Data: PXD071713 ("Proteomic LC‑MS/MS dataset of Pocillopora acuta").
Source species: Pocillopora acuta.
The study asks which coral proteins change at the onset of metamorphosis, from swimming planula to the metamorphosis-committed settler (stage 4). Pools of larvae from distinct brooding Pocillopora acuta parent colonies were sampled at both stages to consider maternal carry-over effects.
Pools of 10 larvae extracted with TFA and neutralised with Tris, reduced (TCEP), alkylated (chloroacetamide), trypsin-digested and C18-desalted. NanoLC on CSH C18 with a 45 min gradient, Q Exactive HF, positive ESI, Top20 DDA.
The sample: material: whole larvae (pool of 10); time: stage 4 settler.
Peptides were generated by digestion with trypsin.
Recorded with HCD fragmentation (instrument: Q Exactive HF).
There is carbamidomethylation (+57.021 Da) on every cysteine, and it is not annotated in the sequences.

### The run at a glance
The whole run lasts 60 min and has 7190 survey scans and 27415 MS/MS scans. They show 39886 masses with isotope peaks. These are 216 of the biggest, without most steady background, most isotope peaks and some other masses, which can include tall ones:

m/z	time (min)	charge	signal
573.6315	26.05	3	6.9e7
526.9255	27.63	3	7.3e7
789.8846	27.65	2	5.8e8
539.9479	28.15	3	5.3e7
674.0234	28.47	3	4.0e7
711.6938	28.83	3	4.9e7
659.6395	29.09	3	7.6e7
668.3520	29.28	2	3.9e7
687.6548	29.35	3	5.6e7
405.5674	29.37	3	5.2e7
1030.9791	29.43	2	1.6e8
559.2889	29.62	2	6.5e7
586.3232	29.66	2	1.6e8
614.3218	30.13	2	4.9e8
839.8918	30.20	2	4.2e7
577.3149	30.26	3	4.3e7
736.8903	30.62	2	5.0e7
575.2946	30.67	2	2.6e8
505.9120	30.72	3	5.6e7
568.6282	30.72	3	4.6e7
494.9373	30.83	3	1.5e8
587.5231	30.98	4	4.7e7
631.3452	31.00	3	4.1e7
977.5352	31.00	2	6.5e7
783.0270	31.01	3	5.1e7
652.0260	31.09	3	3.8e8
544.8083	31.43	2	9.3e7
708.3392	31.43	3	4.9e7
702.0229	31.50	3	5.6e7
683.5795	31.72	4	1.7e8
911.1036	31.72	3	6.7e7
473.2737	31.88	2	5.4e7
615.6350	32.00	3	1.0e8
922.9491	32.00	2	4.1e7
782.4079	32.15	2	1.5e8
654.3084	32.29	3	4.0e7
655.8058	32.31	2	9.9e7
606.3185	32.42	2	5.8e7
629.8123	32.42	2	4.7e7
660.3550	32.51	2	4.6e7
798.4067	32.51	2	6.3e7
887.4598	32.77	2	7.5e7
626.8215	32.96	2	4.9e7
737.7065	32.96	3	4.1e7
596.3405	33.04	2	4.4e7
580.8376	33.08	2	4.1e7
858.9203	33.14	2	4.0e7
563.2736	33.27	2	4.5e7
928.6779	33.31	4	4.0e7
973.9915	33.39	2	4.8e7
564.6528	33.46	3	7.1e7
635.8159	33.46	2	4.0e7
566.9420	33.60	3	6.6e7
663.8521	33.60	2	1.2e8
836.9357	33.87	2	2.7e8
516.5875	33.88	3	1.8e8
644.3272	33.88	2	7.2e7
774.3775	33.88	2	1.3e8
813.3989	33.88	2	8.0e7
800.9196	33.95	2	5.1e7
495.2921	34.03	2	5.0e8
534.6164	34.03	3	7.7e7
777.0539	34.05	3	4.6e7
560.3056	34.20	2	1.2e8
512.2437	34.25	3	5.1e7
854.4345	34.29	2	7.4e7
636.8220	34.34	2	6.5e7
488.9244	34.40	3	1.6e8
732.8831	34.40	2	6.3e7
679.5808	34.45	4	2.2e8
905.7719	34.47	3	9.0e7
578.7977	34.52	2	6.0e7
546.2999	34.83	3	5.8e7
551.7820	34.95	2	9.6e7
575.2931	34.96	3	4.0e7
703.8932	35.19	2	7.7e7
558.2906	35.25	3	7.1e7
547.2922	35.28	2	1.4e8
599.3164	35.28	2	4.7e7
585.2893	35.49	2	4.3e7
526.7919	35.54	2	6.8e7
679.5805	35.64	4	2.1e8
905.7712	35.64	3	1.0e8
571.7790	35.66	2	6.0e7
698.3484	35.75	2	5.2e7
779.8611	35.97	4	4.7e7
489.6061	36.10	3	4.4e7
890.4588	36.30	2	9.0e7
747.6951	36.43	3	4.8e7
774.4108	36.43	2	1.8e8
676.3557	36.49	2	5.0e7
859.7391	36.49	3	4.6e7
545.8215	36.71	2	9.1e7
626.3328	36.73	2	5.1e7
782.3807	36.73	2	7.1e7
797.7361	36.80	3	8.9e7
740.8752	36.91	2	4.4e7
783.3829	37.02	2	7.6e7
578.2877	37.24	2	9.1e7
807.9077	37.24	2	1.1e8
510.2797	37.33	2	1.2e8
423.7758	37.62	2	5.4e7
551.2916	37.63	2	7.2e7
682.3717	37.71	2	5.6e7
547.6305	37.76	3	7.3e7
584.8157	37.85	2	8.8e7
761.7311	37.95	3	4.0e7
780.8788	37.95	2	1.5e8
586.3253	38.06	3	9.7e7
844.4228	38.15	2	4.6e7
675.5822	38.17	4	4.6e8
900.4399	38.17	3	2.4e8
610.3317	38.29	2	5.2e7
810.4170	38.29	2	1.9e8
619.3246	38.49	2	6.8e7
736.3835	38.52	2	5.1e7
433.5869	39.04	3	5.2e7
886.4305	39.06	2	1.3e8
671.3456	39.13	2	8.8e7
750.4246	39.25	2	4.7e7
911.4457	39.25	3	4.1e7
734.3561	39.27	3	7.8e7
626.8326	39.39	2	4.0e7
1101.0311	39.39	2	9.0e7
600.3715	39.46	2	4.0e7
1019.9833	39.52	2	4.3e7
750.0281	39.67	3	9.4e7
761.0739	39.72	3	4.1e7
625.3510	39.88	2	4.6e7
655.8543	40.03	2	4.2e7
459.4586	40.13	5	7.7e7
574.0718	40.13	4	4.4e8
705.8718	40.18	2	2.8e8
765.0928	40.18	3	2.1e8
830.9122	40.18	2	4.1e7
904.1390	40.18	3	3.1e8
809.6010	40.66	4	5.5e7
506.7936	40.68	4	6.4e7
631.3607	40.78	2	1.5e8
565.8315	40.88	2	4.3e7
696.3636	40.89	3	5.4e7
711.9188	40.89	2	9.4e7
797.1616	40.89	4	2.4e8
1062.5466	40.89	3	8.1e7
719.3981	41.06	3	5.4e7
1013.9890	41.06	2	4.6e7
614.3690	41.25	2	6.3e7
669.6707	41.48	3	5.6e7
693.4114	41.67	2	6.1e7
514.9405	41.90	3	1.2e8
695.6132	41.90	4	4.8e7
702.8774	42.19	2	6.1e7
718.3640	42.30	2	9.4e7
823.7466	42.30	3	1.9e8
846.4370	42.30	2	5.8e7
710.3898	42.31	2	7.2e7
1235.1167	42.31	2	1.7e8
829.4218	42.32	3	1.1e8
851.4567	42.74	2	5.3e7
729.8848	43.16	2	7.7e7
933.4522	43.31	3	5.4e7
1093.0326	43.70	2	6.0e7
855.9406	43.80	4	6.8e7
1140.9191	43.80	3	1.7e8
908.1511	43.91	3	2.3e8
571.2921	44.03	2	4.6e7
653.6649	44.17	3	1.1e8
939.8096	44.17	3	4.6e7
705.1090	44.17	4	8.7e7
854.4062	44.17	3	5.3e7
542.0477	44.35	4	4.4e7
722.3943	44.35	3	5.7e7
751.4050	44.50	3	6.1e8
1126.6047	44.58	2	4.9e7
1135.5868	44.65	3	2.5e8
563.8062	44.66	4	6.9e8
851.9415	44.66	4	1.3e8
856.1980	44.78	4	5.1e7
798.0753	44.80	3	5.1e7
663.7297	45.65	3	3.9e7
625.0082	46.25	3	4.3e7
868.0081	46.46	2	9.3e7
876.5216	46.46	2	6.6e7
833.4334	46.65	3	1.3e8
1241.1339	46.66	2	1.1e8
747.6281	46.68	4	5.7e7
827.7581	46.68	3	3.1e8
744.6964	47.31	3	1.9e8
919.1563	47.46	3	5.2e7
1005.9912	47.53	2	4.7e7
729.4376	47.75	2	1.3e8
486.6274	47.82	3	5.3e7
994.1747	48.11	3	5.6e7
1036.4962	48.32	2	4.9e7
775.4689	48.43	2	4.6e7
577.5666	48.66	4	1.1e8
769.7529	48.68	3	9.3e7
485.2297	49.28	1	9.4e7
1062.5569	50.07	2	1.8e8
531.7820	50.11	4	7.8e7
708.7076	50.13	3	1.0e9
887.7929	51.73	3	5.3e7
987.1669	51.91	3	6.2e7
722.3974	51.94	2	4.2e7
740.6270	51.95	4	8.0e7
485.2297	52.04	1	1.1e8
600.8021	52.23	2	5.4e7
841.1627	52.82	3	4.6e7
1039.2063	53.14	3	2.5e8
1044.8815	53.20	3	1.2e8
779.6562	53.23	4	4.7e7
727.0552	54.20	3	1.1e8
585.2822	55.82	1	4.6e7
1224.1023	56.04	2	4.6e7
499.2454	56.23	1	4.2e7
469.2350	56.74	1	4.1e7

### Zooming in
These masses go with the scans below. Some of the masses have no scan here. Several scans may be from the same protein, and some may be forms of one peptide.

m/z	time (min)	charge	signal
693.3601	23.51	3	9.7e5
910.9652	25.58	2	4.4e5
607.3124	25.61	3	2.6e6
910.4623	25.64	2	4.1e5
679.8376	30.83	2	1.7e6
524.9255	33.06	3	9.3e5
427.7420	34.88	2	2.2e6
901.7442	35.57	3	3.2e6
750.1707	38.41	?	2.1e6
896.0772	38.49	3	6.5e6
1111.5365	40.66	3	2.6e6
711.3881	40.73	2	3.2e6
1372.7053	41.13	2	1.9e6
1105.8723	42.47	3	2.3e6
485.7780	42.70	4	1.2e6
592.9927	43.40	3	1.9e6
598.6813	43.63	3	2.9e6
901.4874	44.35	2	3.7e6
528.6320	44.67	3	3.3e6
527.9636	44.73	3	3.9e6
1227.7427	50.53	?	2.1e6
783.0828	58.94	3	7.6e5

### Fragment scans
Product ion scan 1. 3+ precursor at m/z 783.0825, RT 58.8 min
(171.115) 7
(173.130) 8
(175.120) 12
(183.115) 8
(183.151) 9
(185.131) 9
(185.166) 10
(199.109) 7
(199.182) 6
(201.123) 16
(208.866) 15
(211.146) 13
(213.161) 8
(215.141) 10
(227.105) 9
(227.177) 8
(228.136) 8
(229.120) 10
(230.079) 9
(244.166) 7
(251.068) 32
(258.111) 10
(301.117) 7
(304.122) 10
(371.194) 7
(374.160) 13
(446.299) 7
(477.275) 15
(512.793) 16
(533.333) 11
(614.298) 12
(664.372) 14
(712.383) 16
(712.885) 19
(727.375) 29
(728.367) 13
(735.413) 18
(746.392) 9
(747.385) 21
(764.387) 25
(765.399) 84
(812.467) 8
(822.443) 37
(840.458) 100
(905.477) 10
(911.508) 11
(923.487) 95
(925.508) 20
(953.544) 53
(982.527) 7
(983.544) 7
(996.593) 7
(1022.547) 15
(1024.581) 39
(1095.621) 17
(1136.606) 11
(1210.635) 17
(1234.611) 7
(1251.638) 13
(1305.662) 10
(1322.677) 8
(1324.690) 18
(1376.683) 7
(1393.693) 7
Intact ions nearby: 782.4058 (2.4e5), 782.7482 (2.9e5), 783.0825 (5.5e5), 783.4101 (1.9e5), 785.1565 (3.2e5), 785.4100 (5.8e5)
ID: NLRDDLLLAADNVTSAMSSLVK isolated at M+1 99%
Ions assigned: {"b(7)": 840.458, "y(9)": 923.487, "b(8)": 953.544, "b(9)": 1024.581, "y(8)": 822.443, "b(6)": 727.375, "b(13)^2 iso1": 712.885, "y(7)": 735.413, "b(12)": 1324.690, "b(11)": 1210.635, "b(10)": 1095.621, "b(9)^2": 512.793, "int VT": 201.123, "b(13)^2": 712.383, "b(8)^2": 477.275, "y(10)": 1022.547, "y(6)": 664.372, "y(12)": 1251.638, "b(5)": 614.298, "y(11)": 1136.606, "y(5)": 533.333, "int AAD": 258.111, "int LV-CO": 185.166, "y(9)-H2O": 905.477, "y(4)-NH3^2": 215.141, "int DL": 229.120, "int LA": 185.131, "int DN": 230.079, "y(13)": 1322.677, "int VT-CO": 173.130, "int LV": 213.161, "int VT-H2O": 183.115, "b(2)": 228.136, "int LL": 227.177, "a(7)": 812.467, "int ADN": 301.117, "y(12)-NH3": 1234.611, "a(9)": 996.593, "y(14)": 1393.693, "int LAAD": 371.194, "y(14)-NH3": 1376.683, "y(4)": 446.299, "int LL-CO": 199.182}

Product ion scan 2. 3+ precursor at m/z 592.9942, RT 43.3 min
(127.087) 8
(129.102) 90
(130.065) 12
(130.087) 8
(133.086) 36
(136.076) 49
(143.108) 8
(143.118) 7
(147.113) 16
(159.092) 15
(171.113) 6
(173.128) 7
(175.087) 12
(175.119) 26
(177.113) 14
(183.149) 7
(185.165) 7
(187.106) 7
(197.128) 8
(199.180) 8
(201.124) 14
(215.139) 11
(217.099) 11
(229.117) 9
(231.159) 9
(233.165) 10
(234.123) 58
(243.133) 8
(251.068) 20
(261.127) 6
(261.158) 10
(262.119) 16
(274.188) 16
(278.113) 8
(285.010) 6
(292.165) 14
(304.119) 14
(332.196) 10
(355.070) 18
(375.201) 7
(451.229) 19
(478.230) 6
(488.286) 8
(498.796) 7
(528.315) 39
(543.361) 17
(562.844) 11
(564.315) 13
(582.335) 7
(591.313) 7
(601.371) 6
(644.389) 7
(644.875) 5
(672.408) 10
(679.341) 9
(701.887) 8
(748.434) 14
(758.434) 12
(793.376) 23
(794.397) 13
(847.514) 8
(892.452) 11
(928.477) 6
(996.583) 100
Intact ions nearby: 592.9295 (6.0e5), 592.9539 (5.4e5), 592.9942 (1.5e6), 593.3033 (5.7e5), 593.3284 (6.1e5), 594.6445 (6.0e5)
ID: NFLDYKPNLEALLAR 99%
Ions assigned: {"y(9)": 996.583, "a(2)": 234.123, "imm. Y": 136.076, "y(1)": 175.119, "y(5)": 543.361, "b(2)": 262.119, "y(13)^2": 758.434, "y(10)^2": 562.844, "y(6)": 672.408, "y(12)^2": 701.887, "y(9)^2": 498.796, "b(3)": 375.201}

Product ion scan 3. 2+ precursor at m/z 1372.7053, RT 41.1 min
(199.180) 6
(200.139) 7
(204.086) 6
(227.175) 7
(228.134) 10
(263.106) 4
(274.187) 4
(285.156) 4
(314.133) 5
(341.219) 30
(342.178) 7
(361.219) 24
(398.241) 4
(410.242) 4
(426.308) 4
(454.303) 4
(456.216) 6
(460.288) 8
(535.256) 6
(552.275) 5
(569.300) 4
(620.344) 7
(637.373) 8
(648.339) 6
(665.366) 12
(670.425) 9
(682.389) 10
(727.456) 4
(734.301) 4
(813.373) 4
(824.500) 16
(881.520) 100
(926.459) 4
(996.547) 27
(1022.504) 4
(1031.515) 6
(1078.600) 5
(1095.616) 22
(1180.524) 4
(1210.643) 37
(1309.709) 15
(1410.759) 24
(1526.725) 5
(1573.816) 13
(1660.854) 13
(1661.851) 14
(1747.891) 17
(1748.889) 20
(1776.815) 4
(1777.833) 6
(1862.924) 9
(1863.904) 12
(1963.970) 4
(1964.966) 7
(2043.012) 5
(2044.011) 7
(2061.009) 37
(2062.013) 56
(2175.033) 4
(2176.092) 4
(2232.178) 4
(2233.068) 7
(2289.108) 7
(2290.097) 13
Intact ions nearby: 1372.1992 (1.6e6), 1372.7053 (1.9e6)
ID: LINLGGNPTDSSYTVDVDGPGPLVSVR isolated at M+2 98%
Ions assigned: {"y(9)": 881.520, "y(20) iso1": 2062.013, "y(20)": 2061.009, "y(12)": 1210.643, "b(3)": 341.219, "y(10)": 996.547, "y(14)": 1410.759, "y(3)": 361.219, "y(11)": 1095.616, "y(17) iso1": 1748.889, "y(17)": 1747.891, "y(8)": 824.500, "y(13)": 1309.709, "y(16) iso1": 1661.851, "y(15)": 1573.816, "y(23) iso1": 2290.097, "y(16)": 1660.854, "b(7)-NH3": 665.366, "int IN": 228.134, "b(7)": 682.389, "y(18)": 1862.924, "y(6)": 670.425, "y(4)": 460.288, "y(23)": 2289.108, "b(2)": 227.175, "y(20)-H2O iso1": 2044.011, "int IN-CO": 200.139, "y(19) iso1": 1964.966, "int NLGG": 342.178, "a(2)": 199.180, "y(20)-H2O": 2043.012, "int PTD": 314.133, "y(2)": 274.187, "int INLG": 398.241, "y(19)": 1963.970, "b(4)": 454.303, "y(20)-NH3^2": 1022.504, "a(4)": 426.308, "int NLG": 285.156}

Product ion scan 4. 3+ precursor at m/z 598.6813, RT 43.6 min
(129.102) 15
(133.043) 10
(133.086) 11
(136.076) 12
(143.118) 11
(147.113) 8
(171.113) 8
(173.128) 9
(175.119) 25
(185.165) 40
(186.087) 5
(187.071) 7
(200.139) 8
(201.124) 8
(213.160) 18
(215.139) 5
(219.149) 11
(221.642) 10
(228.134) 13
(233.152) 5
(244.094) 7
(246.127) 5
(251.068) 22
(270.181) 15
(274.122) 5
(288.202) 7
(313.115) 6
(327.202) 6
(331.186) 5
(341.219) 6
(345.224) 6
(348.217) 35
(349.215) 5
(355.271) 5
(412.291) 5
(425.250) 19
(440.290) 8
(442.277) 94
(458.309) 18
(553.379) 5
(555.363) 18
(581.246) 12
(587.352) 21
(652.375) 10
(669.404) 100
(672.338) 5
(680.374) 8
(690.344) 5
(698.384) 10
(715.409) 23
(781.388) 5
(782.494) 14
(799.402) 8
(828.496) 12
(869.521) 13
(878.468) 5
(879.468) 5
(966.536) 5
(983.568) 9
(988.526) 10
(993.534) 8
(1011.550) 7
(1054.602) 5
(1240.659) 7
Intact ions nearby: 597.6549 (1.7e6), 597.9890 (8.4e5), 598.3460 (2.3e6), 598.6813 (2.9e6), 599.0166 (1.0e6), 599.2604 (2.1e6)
ID: no peptide assigned
Some peaks fit a peptide that may have been co-isolated: FVNESILCLQEGILR, charge 3, m/z 597.65; its peaks: y(1) 175.119, y(2) 288.202, y(4) 458.309, y(5) 587.352, b(6) 690.344, y(6) 715.409, y(7) 828.496, y(8) 988.526

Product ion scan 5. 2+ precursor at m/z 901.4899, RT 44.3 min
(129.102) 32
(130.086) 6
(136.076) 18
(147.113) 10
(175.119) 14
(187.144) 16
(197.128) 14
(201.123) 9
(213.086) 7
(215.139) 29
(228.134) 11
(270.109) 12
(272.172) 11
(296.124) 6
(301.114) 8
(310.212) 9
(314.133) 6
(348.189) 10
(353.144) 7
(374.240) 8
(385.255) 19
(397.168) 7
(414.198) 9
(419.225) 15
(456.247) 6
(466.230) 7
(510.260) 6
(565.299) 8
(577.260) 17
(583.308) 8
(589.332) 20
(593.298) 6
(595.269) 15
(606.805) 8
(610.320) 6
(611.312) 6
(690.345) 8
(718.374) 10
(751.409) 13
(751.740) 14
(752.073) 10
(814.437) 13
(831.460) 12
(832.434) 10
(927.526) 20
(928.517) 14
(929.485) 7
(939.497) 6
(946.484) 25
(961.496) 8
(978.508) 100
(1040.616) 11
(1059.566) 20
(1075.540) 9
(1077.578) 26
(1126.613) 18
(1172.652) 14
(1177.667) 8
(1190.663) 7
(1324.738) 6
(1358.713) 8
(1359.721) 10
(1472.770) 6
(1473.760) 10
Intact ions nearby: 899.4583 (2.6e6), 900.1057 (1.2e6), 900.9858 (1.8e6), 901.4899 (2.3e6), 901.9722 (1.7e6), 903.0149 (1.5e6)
ID: LTINGELIDLEGLANSK isolated at M+2 90% / LTIN[+0.9840]GELIDLEGLANSK isolated at M+1 10%
The 1 Da shift has two readings: isotope or deamidation.
Ions assigned, taking the likeliest candidate: {"y(1)-H2O": 129.102, "b(2)": 215.139, "y(9)": 946.484, "y(6)": 589.332, "y(10)": 1059.566, "a(2)": 187.144, "y(4)": 419.225, "b(2)-H2O": 197.128, "y(11)": 1172.652, "y(8)-NH3": 814.437, "y(8)": 831.460, "y(13) iso1": 1359.721, "y(1)": 147.113, "y(3)": 348.189, "y(7)": 718.374, "b(3)-H2O": 310.212, "int INGE": 414.198, "int NGE": 301.114, "y(13)": 1358.713, "b(6)-NH3": 611.312, "b(6)-H2O": 610.320, "y(1)-NH3": 130.086, "y(14)": 1472.770}

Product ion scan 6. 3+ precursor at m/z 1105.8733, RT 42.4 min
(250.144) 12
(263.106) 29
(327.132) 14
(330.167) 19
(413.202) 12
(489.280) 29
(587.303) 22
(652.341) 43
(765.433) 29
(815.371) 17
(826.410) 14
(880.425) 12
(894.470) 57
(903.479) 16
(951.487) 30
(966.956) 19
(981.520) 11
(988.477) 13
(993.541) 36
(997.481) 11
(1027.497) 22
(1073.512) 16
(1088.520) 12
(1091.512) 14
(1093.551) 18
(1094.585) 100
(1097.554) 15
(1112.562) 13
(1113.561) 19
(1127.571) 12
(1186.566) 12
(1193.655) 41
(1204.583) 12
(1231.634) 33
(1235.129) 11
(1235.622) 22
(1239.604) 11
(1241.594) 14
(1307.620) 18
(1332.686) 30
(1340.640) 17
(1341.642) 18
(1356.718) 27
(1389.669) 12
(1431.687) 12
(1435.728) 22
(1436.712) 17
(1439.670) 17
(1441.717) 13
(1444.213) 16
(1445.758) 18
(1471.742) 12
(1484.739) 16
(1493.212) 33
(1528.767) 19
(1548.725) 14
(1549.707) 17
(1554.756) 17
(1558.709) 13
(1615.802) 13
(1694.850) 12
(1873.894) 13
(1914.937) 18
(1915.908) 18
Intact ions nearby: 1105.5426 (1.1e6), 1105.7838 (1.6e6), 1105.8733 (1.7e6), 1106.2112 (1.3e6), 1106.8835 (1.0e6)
ID: TVEPSGLLFHTQMGGGSSGDYVTVELYGGSLR isolated at M+1 90%
Ions assigned: {"y(10)": 1094.585, "y(8)": 894.470, "y(6)": 652.341, "y(11)": 1193.655, "y(9)": 993.541, "y(29)^2": 1493.212, "y(5)": 489.280, "y(7)": 765.433, "y(12)": 1356.718, "y(14)": 1528.767, "b(3)": 330.167, "y(25)-NH3^2": 1307.620, "y(15)": 1615.802, "b(13)": 1441.717, "y(19)": 1873.894, "y(13)": 1471.742, "int VEPS": 413.202, "y(17)^2": 880.425}

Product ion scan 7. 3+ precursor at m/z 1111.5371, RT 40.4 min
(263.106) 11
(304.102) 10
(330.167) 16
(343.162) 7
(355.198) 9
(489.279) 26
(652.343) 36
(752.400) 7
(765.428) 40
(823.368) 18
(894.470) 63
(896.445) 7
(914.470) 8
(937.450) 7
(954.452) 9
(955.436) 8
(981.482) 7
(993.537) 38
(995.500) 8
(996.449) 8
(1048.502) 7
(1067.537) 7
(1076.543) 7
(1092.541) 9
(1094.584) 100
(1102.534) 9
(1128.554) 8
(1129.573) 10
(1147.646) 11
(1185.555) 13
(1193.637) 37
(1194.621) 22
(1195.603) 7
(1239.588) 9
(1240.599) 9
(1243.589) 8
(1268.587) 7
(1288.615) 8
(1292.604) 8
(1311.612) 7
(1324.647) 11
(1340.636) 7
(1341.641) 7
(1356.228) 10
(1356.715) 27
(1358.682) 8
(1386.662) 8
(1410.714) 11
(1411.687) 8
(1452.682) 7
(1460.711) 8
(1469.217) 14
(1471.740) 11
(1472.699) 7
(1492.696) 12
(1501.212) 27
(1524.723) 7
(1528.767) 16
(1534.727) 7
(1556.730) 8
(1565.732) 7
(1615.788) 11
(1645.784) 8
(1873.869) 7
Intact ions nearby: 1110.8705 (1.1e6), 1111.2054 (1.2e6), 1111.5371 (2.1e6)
ID: TVEPSGLLFHTQM[+15.9949]GGGSSGDYVTVELYGGSLR isolated at M+2 85%
Ions assigned: {"y(10)": 1094.584, "y(8)": 894.470, "y(7)": 765.428, "y(9)": 993.537, "y(6)": 652.343, "y(12)": 1356.715, "y(29)^2": 1501.212, "y(5)": 489.279, "y(14)": 1528.767, "b(3)": 330.167, "y(29)-CH4SO^2": 1469.217, "y(29)-NH3^2": 1492.696, "y(13)": 1471.740, "y(15)": 1615.788, "int PSGL": 355.198, "y(30)-H2O^2": 1556.730, "y(30)^2": 1565.732, "y(28)^2": 1452.682, "y(19)^2": 937.450}

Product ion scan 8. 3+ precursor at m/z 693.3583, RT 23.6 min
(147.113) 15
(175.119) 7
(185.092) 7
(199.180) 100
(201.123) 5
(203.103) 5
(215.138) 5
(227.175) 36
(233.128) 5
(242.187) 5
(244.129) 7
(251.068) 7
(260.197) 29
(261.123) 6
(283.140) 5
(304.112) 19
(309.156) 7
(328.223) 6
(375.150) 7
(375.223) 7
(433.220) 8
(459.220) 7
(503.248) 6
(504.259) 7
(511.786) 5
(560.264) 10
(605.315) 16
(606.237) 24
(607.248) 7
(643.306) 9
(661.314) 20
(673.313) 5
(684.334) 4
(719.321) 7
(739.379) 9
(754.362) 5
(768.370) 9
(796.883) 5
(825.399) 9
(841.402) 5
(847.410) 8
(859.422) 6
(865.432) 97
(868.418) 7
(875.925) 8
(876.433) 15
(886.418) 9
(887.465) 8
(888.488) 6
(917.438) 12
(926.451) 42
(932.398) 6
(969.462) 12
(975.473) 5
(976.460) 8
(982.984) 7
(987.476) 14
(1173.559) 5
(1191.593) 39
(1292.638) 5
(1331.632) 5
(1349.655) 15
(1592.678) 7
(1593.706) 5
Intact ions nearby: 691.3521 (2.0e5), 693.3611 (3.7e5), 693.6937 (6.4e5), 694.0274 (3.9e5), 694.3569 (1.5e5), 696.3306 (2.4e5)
ID: IITTGDKGTPTQPYTEDIK 99%
Ions assigned: {"a(2)": 199.180, "y(7)": 865.432, "y(17)^2": 926.451, "y(10)": 1191.593, "b(2)": 227.175, "y(2)": 260.197, "int PYTED": 606.237, "y(5)": 605.315, "y(12)": 1349.655, "y(1)": 147.113, "y(16)^2 iso1": 876.433, "y(17)-H2O^2": 917.438, "y(6)": 768.370, "y(13)^2": 739.379, "y(15)^2": 825.399, "y(16)^2": 875.925, "y(8)-NH3": 976.460, "y(7)^2": 433.220, "y(7)-H2O": 847.410, "y(18)^2": 982.984, "int DK": 244.129, "int TTGD": 375.150, "y(3)": 375.223, "int PYTEDI": 719.321, "y(4)": 504.259, "int TT-H2O": 185.092, "b(3)": 328.223, "int PY": 261.123, "y(10)-H2O": 1173.559, "y(14)^2": 796.883, "int PY-CO": 233.128, "y(8)-H2O": 975.473, "y(12)-H2O": 1331.632, "int IT": 215.138, "int TT": 203.103, "y(2)-H2O": 242.187, "y(11)": 1292.638}

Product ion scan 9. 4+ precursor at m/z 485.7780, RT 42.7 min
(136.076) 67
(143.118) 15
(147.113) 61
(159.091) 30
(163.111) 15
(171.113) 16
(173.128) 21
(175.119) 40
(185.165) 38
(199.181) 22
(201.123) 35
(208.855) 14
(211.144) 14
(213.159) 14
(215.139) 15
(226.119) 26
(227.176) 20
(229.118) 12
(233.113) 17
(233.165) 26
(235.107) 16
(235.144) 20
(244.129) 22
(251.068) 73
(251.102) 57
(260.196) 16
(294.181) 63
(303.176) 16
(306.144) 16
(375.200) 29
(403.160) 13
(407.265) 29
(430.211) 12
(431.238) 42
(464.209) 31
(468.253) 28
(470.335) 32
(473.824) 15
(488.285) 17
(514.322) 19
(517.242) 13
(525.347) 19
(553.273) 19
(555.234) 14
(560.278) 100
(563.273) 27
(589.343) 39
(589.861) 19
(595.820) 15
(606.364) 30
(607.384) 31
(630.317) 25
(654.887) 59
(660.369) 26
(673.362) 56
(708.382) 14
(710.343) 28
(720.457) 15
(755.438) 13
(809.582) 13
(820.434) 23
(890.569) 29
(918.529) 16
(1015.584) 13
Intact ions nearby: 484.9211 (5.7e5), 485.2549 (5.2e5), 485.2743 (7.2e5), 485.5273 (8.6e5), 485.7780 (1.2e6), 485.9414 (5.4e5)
ID: LDKWSPPSHGIISLLFK isolated at M+2 99%
Ions assigned: {"y(2)": 294.181, "y(1)": 147.113, "y(12)^2": 654.887, "a(2)": 201.123, "y(5)": 607.384, "y(11)^2": 606.364, "imm. W": 159.091, "y(3)": 407.265, "y(8)": 890.569, "b(6)-NH3": 710.343, "b(5)": 630.317, "b(10)^2": 553.273, "y(9)^2": 514.322, "y(6)": 720.457, "int DKWS": 517.242, "int DKW": 430.211, "b(2)": 229.118}

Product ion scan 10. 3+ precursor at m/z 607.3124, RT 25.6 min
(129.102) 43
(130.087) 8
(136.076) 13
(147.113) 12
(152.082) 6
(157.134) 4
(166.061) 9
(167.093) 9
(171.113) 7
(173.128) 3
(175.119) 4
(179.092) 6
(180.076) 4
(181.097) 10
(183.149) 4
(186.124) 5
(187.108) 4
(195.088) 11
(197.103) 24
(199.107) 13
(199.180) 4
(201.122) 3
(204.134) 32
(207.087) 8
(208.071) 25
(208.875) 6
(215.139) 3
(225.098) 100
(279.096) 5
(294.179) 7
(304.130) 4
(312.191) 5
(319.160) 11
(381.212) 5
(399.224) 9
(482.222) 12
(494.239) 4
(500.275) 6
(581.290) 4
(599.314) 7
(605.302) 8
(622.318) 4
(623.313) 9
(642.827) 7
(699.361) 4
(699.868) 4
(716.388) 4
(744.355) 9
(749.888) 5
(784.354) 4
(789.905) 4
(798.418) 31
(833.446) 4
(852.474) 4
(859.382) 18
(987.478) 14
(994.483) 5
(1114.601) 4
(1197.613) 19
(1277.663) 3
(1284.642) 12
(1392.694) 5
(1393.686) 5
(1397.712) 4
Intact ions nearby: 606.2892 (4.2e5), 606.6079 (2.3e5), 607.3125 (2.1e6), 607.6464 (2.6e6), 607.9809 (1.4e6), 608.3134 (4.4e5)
ID: SHPTISPIKDYVYDGK 99%
Ions assigned: {"b(2)": 225.098, "y(1)-H2O": 129.102, "y(2)": 204.134, "y(14)^2": 798.418, "a(2)": 197.103, "y(10)": 1197.613, "y(7)": 859.382, "y(8)": 987.478, "int PT": 199.107, "imm. Y": 136.076, "y(11)": 1284.642, "y(4)": 482.222, "y(1)": 147.113, "y(3)": 319.160, "int PT-H2O": 181.097, "b(6)": 623.313, "y(6)": 744.355, "int PTIS": 399.224, "y(1)-NH3": 130.087, "b(6)-H2O": 605.302, "b(2)-H2O": 207.087, "int PTI-H2O": 294.179, "int PT-CO": 171.113, "y(11)^2": 642.827, "y(10)^2": 599.314, "int PTI": 312.191, "y(2)-H2O": 186.124, "y(13)^2": 749.888, "int DY": 279.096, "y(2)-NH3": 187.108, "b(8)": 833.446, "y(12)": 1397.712, "y(5)": 581.290, "y(14)-NH3^2": 789.905, "y(12)^2 iso1": 699.868, "y(8)^2": 494.239, "y(12)^2": 699.361, "int IS": 201.122, "int TI": 215.139, "int IS-CO": 173.128}

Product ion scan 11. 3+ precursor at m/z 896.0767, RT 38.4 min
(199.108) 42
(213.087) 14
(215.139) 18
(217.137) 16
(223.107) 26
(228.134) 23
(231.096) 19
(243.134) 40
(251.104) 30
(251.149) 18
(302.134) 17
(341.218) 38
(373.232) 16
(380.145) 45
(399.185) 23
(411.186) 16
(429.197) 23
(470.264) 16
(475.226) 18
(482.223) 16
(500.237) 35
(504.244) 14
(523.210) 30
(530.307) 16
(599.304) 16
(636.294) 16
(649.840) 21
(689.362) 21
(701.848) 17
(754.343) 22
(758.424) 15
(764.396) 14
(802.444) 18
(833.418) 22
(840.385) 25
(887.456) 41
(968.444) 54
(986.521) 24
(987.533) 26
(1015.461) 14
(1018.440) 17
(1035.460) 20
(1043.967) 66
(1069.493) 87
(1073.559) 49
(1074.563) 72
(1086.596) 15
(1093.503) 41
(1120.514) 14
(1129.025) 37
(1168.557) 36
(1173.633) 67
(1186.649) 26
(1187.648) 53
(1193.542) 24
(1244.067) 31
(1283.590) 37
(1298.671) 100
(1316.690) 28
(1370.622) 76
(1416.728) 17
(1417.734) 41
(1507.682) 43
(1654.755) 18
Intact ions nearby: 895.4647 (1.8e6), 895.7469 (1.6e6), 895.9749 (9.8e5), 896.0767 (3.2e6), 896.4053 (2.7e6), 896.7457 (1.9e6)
ID: TPTEAVGNNFFHSDVTAGGFIGCMR isolated at M+1 99%
Ions assigned: {"y(10)": 1069.493, "y(13)": 1370.622, "y(19)^2": 1043.967, "y(9)": 968.444, "y(14)": 1507.682, "b(2)": 199.108, "y(20)^2": 1093.503, "y(12)": 1283.590, "y(21)^2": 1129.025, "y(11)": 1168.557, "b(5)": 500.237, "y(23)^2": 1244.067, "y(4)": 523.210, "y(7)": 840.385, "y(22)^2": 1193.542, "int AVG": 228.134, "b(4)": 429.197, "int PTEA": 399.185, "y(14)^2": 754.343, "y(19)-NH3^2": 1035.460, "int TE": 231.096, "y(15)": 1654.755, "int TEA": 302.134, "y(5)": 636.294, "b(4)-H2O": 411.186, "b(6)": 599.304, "b(5)-H2O": 482.223, "y(18)^2": 1015.461, "y(21)-NH3^2": 1120.514, "int TE-H2O": 213.087}

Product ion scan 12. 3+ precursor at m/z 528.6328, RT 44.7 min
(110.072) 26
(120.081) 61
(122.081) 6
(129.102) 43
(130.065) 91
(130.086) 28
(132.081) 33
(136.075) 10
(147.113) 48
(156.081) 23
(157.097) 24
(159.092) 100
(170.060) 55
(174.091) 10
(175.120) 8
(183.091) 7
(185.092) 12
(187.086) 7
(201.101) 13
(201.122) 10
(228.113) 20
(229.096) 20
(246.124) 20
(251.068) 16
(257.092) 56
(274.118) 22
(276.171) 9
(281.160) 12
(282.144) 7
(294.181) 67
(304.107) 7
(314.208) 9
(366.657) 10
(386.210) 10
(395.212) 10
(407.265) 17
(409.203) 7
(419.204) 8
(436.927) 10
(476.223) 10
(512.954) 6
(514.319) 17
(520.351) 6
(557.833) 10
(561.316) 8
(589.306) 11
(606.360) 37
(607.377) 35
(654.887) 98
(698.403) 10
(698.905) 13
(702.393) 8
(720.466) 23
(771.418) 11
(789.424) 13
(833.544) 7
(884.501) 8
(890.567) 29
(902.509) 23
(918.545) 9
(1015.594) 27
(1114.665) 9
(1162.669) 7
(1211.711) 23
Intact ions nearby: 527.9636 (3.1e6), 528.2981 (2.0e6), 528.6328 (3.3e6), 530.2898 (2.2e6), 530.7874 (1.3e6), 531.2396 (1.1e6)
ID: WSPPSHGIISLLFK isolated at M+2 99%
Ions assigned: {"imm. W": 159.092, "y(12)^2": 654.887, "y(2)": 294.181, "imm. F": 120.081, "y(1)": 147.113, "y(1)-H2O": 129.102, "y(11)^2": 606.360, "y(5)": 607.377, "y(8)": 890.567, "y(1)-NH3": 130.086, "imm. H": 110.072, "int SP-CO": 157.097, "y(6)": 720.466, "y(11)": 1211.711, "b(2)": 274.118, "a(2)": 246.124, "y(3)": 407.265, "y(9)^2": 514.319, "y(13)^2 iso1": 698.905, "int SP": 185.092, "int PPSHGI": 589.306, "int PPSHG": 476.223, "y(13)^2": 698.403, "int IS": 201.122, "y(12)^3": 436.927, "y(10)^2": 557.833, "y(2)-H2O": 276.171, "int IIS": 314.208, "y(10)": 1114.665, "int PPSH": 419.204, "y(7)": 833.544, "int SPP": 282.144, "y(4)": 520.351}

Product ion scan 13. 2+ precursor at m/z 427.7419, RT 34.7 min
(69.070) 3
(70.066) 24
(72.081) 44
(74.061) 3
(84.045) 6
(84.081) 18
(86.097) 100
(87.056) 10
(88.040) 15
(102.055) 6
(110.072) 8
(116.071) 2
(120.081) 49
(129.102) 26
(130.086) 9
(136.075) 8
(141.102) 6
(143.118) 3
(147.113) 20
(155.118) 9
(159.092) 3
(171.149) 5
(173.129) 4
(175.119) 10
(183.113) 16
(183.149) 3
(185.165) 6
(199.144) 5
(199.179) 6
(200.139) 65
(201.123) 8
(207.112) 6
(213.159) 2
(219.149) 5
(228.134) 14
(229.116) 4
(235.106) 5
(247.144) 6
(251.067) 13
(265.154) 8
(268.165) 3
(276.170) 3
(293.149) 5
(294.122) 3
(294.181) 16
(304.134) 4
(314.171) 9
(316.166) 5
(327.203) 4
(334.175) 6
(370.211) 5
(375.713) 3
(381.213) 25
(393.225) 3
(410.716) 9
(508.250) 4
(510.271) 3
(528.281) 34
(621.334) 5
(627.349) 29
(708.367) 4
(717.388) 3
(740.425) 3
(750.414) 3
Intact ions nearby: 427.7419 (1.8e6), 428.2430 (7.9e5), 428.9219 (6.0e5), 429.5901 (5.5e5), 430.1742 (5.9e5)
ID: NLVFSFK 99%
Ions assigned: {"imm. L/I": 86.097, "a(2)": 200.139, "imm. F": 120.081, "imm. V": 72.081, "y(4)": 528.281, "y(5)": 627.349, "y(1)-H2O": 129.102, "y(3)": 381.213, "y(1)": 147.113, "imm. K-NH3": 84.081, "y(2)": 294.181, "b(2)": 228.134, "a(1)": 87.056, "y(1)-NH3": 130.086, "int LV-CO": 185.165, "int FS-CO": 207.112, "int VFS": 334.175, "int VF": 247.144, "int VFS-H2O": 316.166, "int FS": 235.106, "int VF-CO": 219.149, "b(6)": 708.367, "b(3)": 327.203, "y(4)-H2O": 510.271, "y(2)-H2O": 276.170, "int LV": 213.159}

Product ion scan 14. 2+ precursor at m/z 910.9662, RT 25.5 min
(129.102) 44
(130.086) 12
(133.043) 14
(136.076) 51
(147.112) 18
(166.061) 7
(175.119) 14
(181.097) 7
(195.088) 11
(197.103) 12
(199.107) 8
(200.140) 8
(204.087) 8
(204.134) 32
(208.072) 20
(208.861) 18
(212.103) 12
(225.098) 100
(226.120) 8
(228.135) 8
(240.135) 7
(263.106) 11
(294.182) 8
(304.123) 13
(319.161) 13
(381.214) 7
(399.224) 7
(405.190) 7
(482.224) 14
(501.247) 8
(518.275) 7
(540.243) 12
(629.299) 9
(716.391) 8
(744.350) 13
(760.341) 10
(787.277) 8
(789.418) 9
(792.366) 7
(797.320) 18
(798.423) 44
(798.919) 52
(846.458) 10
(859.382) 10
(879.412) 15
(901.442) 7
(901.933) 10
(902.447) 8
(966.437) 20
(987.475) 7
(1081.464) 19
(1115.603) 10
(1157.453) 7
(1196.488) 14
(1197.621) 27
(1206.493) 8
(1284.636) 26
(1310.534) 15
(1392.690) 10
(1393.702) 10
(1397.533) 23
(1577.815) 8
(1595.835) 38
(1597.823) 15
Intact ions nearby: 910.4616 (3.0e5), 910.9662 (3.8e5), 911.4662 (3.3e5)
ID: SHPTISPIKDYVYDGK isolated at M+1 99%
Ions assigned: {"b(2)": 225.098, "y(14)^2 iso1": 798.919, "imm. Y": 136.076, "y(14)^2": 798.423, "y(1)-H2O": 129.102, "y(14)": 1595.835, "y(2)": 204.134, "y(10)": 1197.621, "y(11)": 1284.636, "y(1)": 147.112, "y(4)": 482.224, "y(3)": 319.161, "y(6)": 744.350, "y(1)-NH3": 130.086, "a(2)": 197.103, "y(7)": 859.382, "y(14)-H2O^2": 789.418, "int PT": 199.107, "y(14)-H2O": 1577.815, "y(8)": 987.475, "int PT-H2O": 181.097, "b(4)-H2O": 405.190, "int PTIS": 399.224, "b(5)-H2O": 518.275}

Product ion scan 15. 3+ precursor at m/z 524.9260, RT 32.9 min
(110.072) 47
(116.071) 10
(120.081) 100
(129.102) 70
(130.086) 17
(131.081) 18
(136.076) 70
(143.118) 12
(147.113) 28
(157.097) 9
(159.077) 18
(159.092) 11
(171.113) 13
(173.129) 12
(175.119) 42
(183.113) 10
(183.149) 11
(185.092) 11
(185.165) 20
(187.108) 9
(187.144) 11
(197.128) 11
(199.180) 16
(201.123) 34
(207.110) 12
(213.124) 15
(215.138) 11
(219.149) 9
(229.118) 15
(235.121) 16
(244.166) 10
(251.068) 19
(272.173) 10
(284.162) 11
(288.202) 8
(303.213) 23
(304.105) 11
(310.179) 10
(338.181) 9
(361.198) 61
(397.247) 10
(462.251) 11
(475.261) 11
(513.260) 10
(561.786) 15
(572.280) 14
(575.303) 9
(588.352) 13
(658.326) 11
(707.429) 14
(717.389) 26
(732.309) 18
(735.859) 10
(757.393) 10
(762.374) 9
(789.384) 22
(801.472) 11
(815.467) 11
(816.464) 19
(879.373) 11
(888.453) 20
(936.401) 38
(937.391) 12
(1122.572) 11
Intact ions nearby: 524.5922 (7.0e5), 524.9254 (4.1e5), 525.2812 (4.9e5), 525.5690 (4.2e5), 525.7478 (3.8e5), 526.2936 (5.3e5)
ID: TGGSFPHVVDVDWR isolated at M+1 99%
Ions assigned: {"imm. F": 120.081, "y(2)": 361.198, "imm. H": 110.072, "y(1)": 175.119, "y(6)": 789.384, "y(7)": 888.453, "a(2)": 131.081, "b(2)": 159.077, "y(9)^2": 561.786, "imm. W": 159.092, "y(9)": 1122.572, "y(8)^2": 513.260, "y(13)^2": 735.859}

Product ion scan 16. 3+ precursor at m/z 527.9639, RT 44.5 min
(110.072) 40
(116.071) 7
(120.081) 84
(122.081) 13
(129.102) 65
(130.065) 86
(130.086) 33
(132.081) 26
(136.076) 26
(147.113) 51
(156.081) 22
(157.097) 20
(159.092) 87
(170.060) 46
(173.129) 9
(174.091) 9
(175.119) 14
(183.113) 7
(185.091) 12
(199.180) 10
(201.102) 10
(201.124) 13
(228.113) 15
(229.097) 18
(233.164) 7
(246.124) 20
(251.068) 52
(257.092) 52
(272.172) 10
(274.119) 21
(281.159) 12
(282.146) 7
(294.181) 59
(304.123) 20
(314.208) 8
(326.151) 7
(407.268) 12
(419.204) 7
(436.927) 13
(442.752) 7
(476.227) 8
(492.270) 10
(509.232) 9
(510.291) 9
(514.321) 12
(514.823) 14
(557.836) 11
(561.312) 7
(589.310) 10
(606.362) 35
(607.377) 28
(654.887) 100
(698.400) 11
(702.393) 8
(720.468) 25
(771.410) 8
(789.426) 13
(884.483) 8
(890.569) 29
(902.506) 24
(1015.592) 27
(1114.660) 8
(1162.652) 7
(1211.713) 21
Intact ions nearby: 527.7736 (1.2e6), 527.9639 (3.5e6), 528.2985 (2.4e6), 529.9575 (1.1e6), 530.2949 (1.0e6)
ID: WSPPSHGIISLLFK 99%
Ions assigned: {"y(12)^2": 654.887, "imm. W": 159.092, "imm. F": 120.081, "y(1)-H2O": 129.102, "y(2)": 294.181, "y(1)": 147.113, "imm. H": 110.072, "y(11)^2": 606.362, "y(1)-NH3": 130.086, "y(8)": 890.569, "y(5)": 607.377, "y(6)": 720.468, "y(11)": 1211.713, "b(2)": 274.119, "a(2)": 246.124, "int SP-CO": 157.097, "y(9)^2 iso1": 514.823, "y(12)^3": 436.927, "int IS": 201.124, "int SP": 185.091, "y(9)^2": 514.321, "y(3)": 407.268, "y(13)^2": 698.400, "y(10)^2": 557.836, "int PPSHGI": 589.310, "int IS-CO": 173.129, "y(10)": 1114.660, "int IIS": 314.208, "int PPSHG": 476.227, "int SPP": 282.146, "int PPSH": 419.204, "int IS-H2O": 183.113}

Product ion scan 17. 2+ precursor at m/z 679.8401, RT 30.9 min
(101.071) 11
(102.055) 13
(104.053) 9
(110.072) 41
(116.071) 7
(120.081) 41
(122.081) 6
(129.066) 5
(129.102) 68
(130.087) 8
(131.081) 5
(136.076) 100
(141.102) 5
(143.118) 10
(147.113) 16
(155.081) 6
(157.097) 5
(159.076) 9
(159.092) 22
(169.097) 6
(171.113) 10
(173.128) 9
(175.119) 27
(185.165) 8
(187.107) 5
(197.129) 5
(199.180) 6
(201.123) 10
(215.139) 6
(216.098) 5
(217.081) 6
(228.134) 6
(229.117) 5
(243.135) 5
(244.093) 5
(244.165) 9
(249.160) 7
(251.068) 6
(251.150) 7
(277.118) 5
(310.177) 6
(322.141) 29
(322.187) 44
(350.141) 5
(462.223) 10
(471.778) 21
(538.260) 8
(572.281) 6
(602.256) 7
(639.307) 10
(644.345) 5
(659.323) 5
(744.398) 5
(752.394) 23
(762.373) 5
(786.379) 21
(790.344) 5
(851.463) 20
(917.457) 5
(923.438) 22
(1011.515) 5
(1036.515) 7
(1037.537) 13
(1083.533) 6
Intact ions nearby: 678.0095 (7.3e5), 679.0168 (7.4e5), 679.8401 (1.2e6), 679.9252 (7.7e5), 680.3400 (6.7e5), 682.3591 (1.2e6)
ID: TGYWVASNGLYK 99%
Ions assigned: {"imm. Y": 136.076, "y(1)-H2O": 129.102, "b(3)": 322.141, "y(7)": 752.394, "imm. W": 159.092, "y(8)": 851.463, "y(1)": 147.113, "y(9)": 1037.537, "b(2)": 159.076, "y(1)-NH3": 130.087, "y(2)": 310.177, "a(2)": 131.081}

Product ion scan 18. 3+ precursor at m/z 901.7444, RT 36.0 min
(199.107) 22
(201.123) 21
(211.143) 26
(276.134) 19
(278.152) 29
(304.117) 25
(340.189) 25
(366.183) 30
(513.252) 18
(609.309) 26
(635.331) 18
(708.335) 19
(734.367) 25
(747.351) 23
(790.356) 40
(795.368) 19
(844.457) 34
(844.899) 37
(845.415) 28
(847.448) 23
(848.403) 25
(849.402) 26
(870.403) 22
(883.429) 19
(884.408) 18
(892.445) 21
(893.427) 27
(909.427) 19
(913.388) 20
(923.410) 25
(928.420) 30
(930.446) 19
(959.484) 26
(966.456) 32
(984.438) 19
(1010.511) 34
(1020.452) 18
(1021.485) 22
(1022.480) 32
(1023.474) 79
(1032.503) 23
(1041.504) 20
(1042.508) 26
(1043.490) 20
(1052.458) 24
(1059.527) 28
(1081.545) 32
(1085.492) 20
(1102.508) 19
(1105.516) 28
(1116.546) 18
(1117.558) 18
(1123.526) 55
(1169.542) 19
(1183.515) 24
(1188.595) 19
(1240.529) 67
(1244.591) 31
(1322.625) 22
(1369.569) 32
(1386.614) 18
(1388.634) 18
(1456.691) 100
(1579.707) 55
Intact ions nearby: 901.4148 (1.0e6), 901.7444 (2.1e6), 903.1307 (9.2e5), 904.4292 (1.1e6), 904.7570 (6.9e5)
ID: TPTEAVGNNFFHSDVTAGGFIGCM[+15.9949]R isolated at M+2 65% / TPTEAVGN[+0.9840]NFFHSDVTAGGFIGCM[+15.9949]R isolated at M+1 5% / TPTEAVGNN[+0.9840]FFHSDVTAGGFIGCM[+15.9949]R isolated at M+1 5%
The 1 Da shift has two readings: isotope or deamidation.
Ions assigned, taking the likeliest candidate: {"y(10)-CH4SO iso1": 1022.480, "y(8)-CH4SO": 849.402, "b(2)": 199.107, "y(10)-CH4SO": 1021.485, "y(10)": 1085.492, "y(9)": 984.438, "b(9)": 884.408, "y(13)": 1386.614}

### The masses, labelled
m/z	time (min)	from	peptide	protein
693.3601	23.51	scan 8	IITTGDKGTPTQPYTEDIK	EGF-like domain-containing protein (A0A3M6TMA0)
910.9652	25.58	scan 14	SHPTISPIKDYVYDGK isolated at M+1	EGF-like domain-containing protein (A0A3M6TMA0)
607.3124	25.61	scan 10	SHPTISPIKDYVYDGK	EGF-like domain-containing protein (A0A3M6TMA0)
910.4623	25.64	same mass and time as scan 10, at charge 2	SHPTISPIKDYVYDGK	EGF-like domain-containing protein (A0A3M6TMA0)
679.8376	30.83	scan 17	TGYWVASNGLYK	EGF-like domain-containing protein (A0A3M6TMA0)
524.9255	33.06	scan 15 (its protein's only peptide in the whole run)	TGGSFPHVVDVDWR isolated at M+1	COMM domain-containing protein 3 (A0AAU9XHC2) (rests on one peptide)
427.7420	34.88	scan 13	NLVFSFK	EGF-like domain-containing protein (A0A3M6TMA0)
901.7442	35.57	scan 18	TPTEAVGNNFFHSDVTAGGFIGCM[+15.9949]R isolated at M+2 (uncertain)	a variant or close relative of EGF-like domain-containing protein (A0A3M6TMA0), if the peptide is right
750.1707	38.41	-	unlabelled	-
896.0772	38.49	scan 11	TPTEAVGNNFFHSDVTAGGFIGCMR isolated at M+1	a variant or close relative of EGF-like domain-containing protein (A0A3M6TMA0)
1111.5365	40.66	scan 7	TVEPSGLLFHTQM[+15.9949]GGGSSGDYVTVELYGGSLR isolated at M+2	EGF-like domain-containing protein (A0A3M6TMA0)
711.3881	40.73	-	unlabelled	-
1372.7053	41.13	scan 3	LINLGGNPTDSSYTVDVDGPGPLVSVR isolated at M+2	a variant or close relative of EGF-like domain-containing protein (A0A3M6TMA0)
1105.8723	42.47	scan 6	TVEPSGLLFHTQMGGGSSGDYVTVELYGGSLR isolated at M+1	EGF-like domain-containing protein (A0A3M6TMA0)
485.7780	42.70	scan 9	LDKWSPPSHGIISLLFK isolated at M+2	EGF-like domain-containing protein (A0A3M6TMA0)
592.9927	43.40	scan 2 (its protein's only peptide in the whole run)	NFLDYKPNLEALLAR	COMM domain-containing protein 3 (A0AAU9XHC2) (rests on one peptide)
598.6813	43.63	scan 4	unlabelled	-
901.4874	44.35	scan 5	LTINGELIDLEGLANSK isolated at M+2	EGF-like domain-containing protein (A0A3M6TMA0)
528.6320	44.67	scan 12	WSPPSHGIISLLFK isolated at M+2	EGF-like domain-containing protein (A0A3M6TMA0)
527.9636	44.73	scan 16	WSPPSHGIISLLFK	EGF-like domain-containing protein (A0A3M6TMA0)
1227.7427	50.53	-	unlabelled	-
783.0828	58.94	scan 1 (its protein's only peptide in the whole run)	NLRDDLLLAADNVTSAMSSLVK isolated at M+1	Uncharacterized protein (A0A3M6V0N8) (rests on one peptide)

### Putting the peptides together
- Scans 2 and 15: 2 peptides of COMM domain-containing protein 3 (PMEA_00023538, A0AAU9XHC2, Pocillopora meandrina). These scans cover residues 103-131 of its 195 residues.
- Scans 3, 5, 6, 7, 8, 9, 10, 11, 12, 13, 14, 16 and 17: 10 peptides of EGF-like domain-containing protein (pdam_00004886, A0A3M6TMA0, Pocillopora damicornis) or of its close relatives. Scan 18 may belong here too.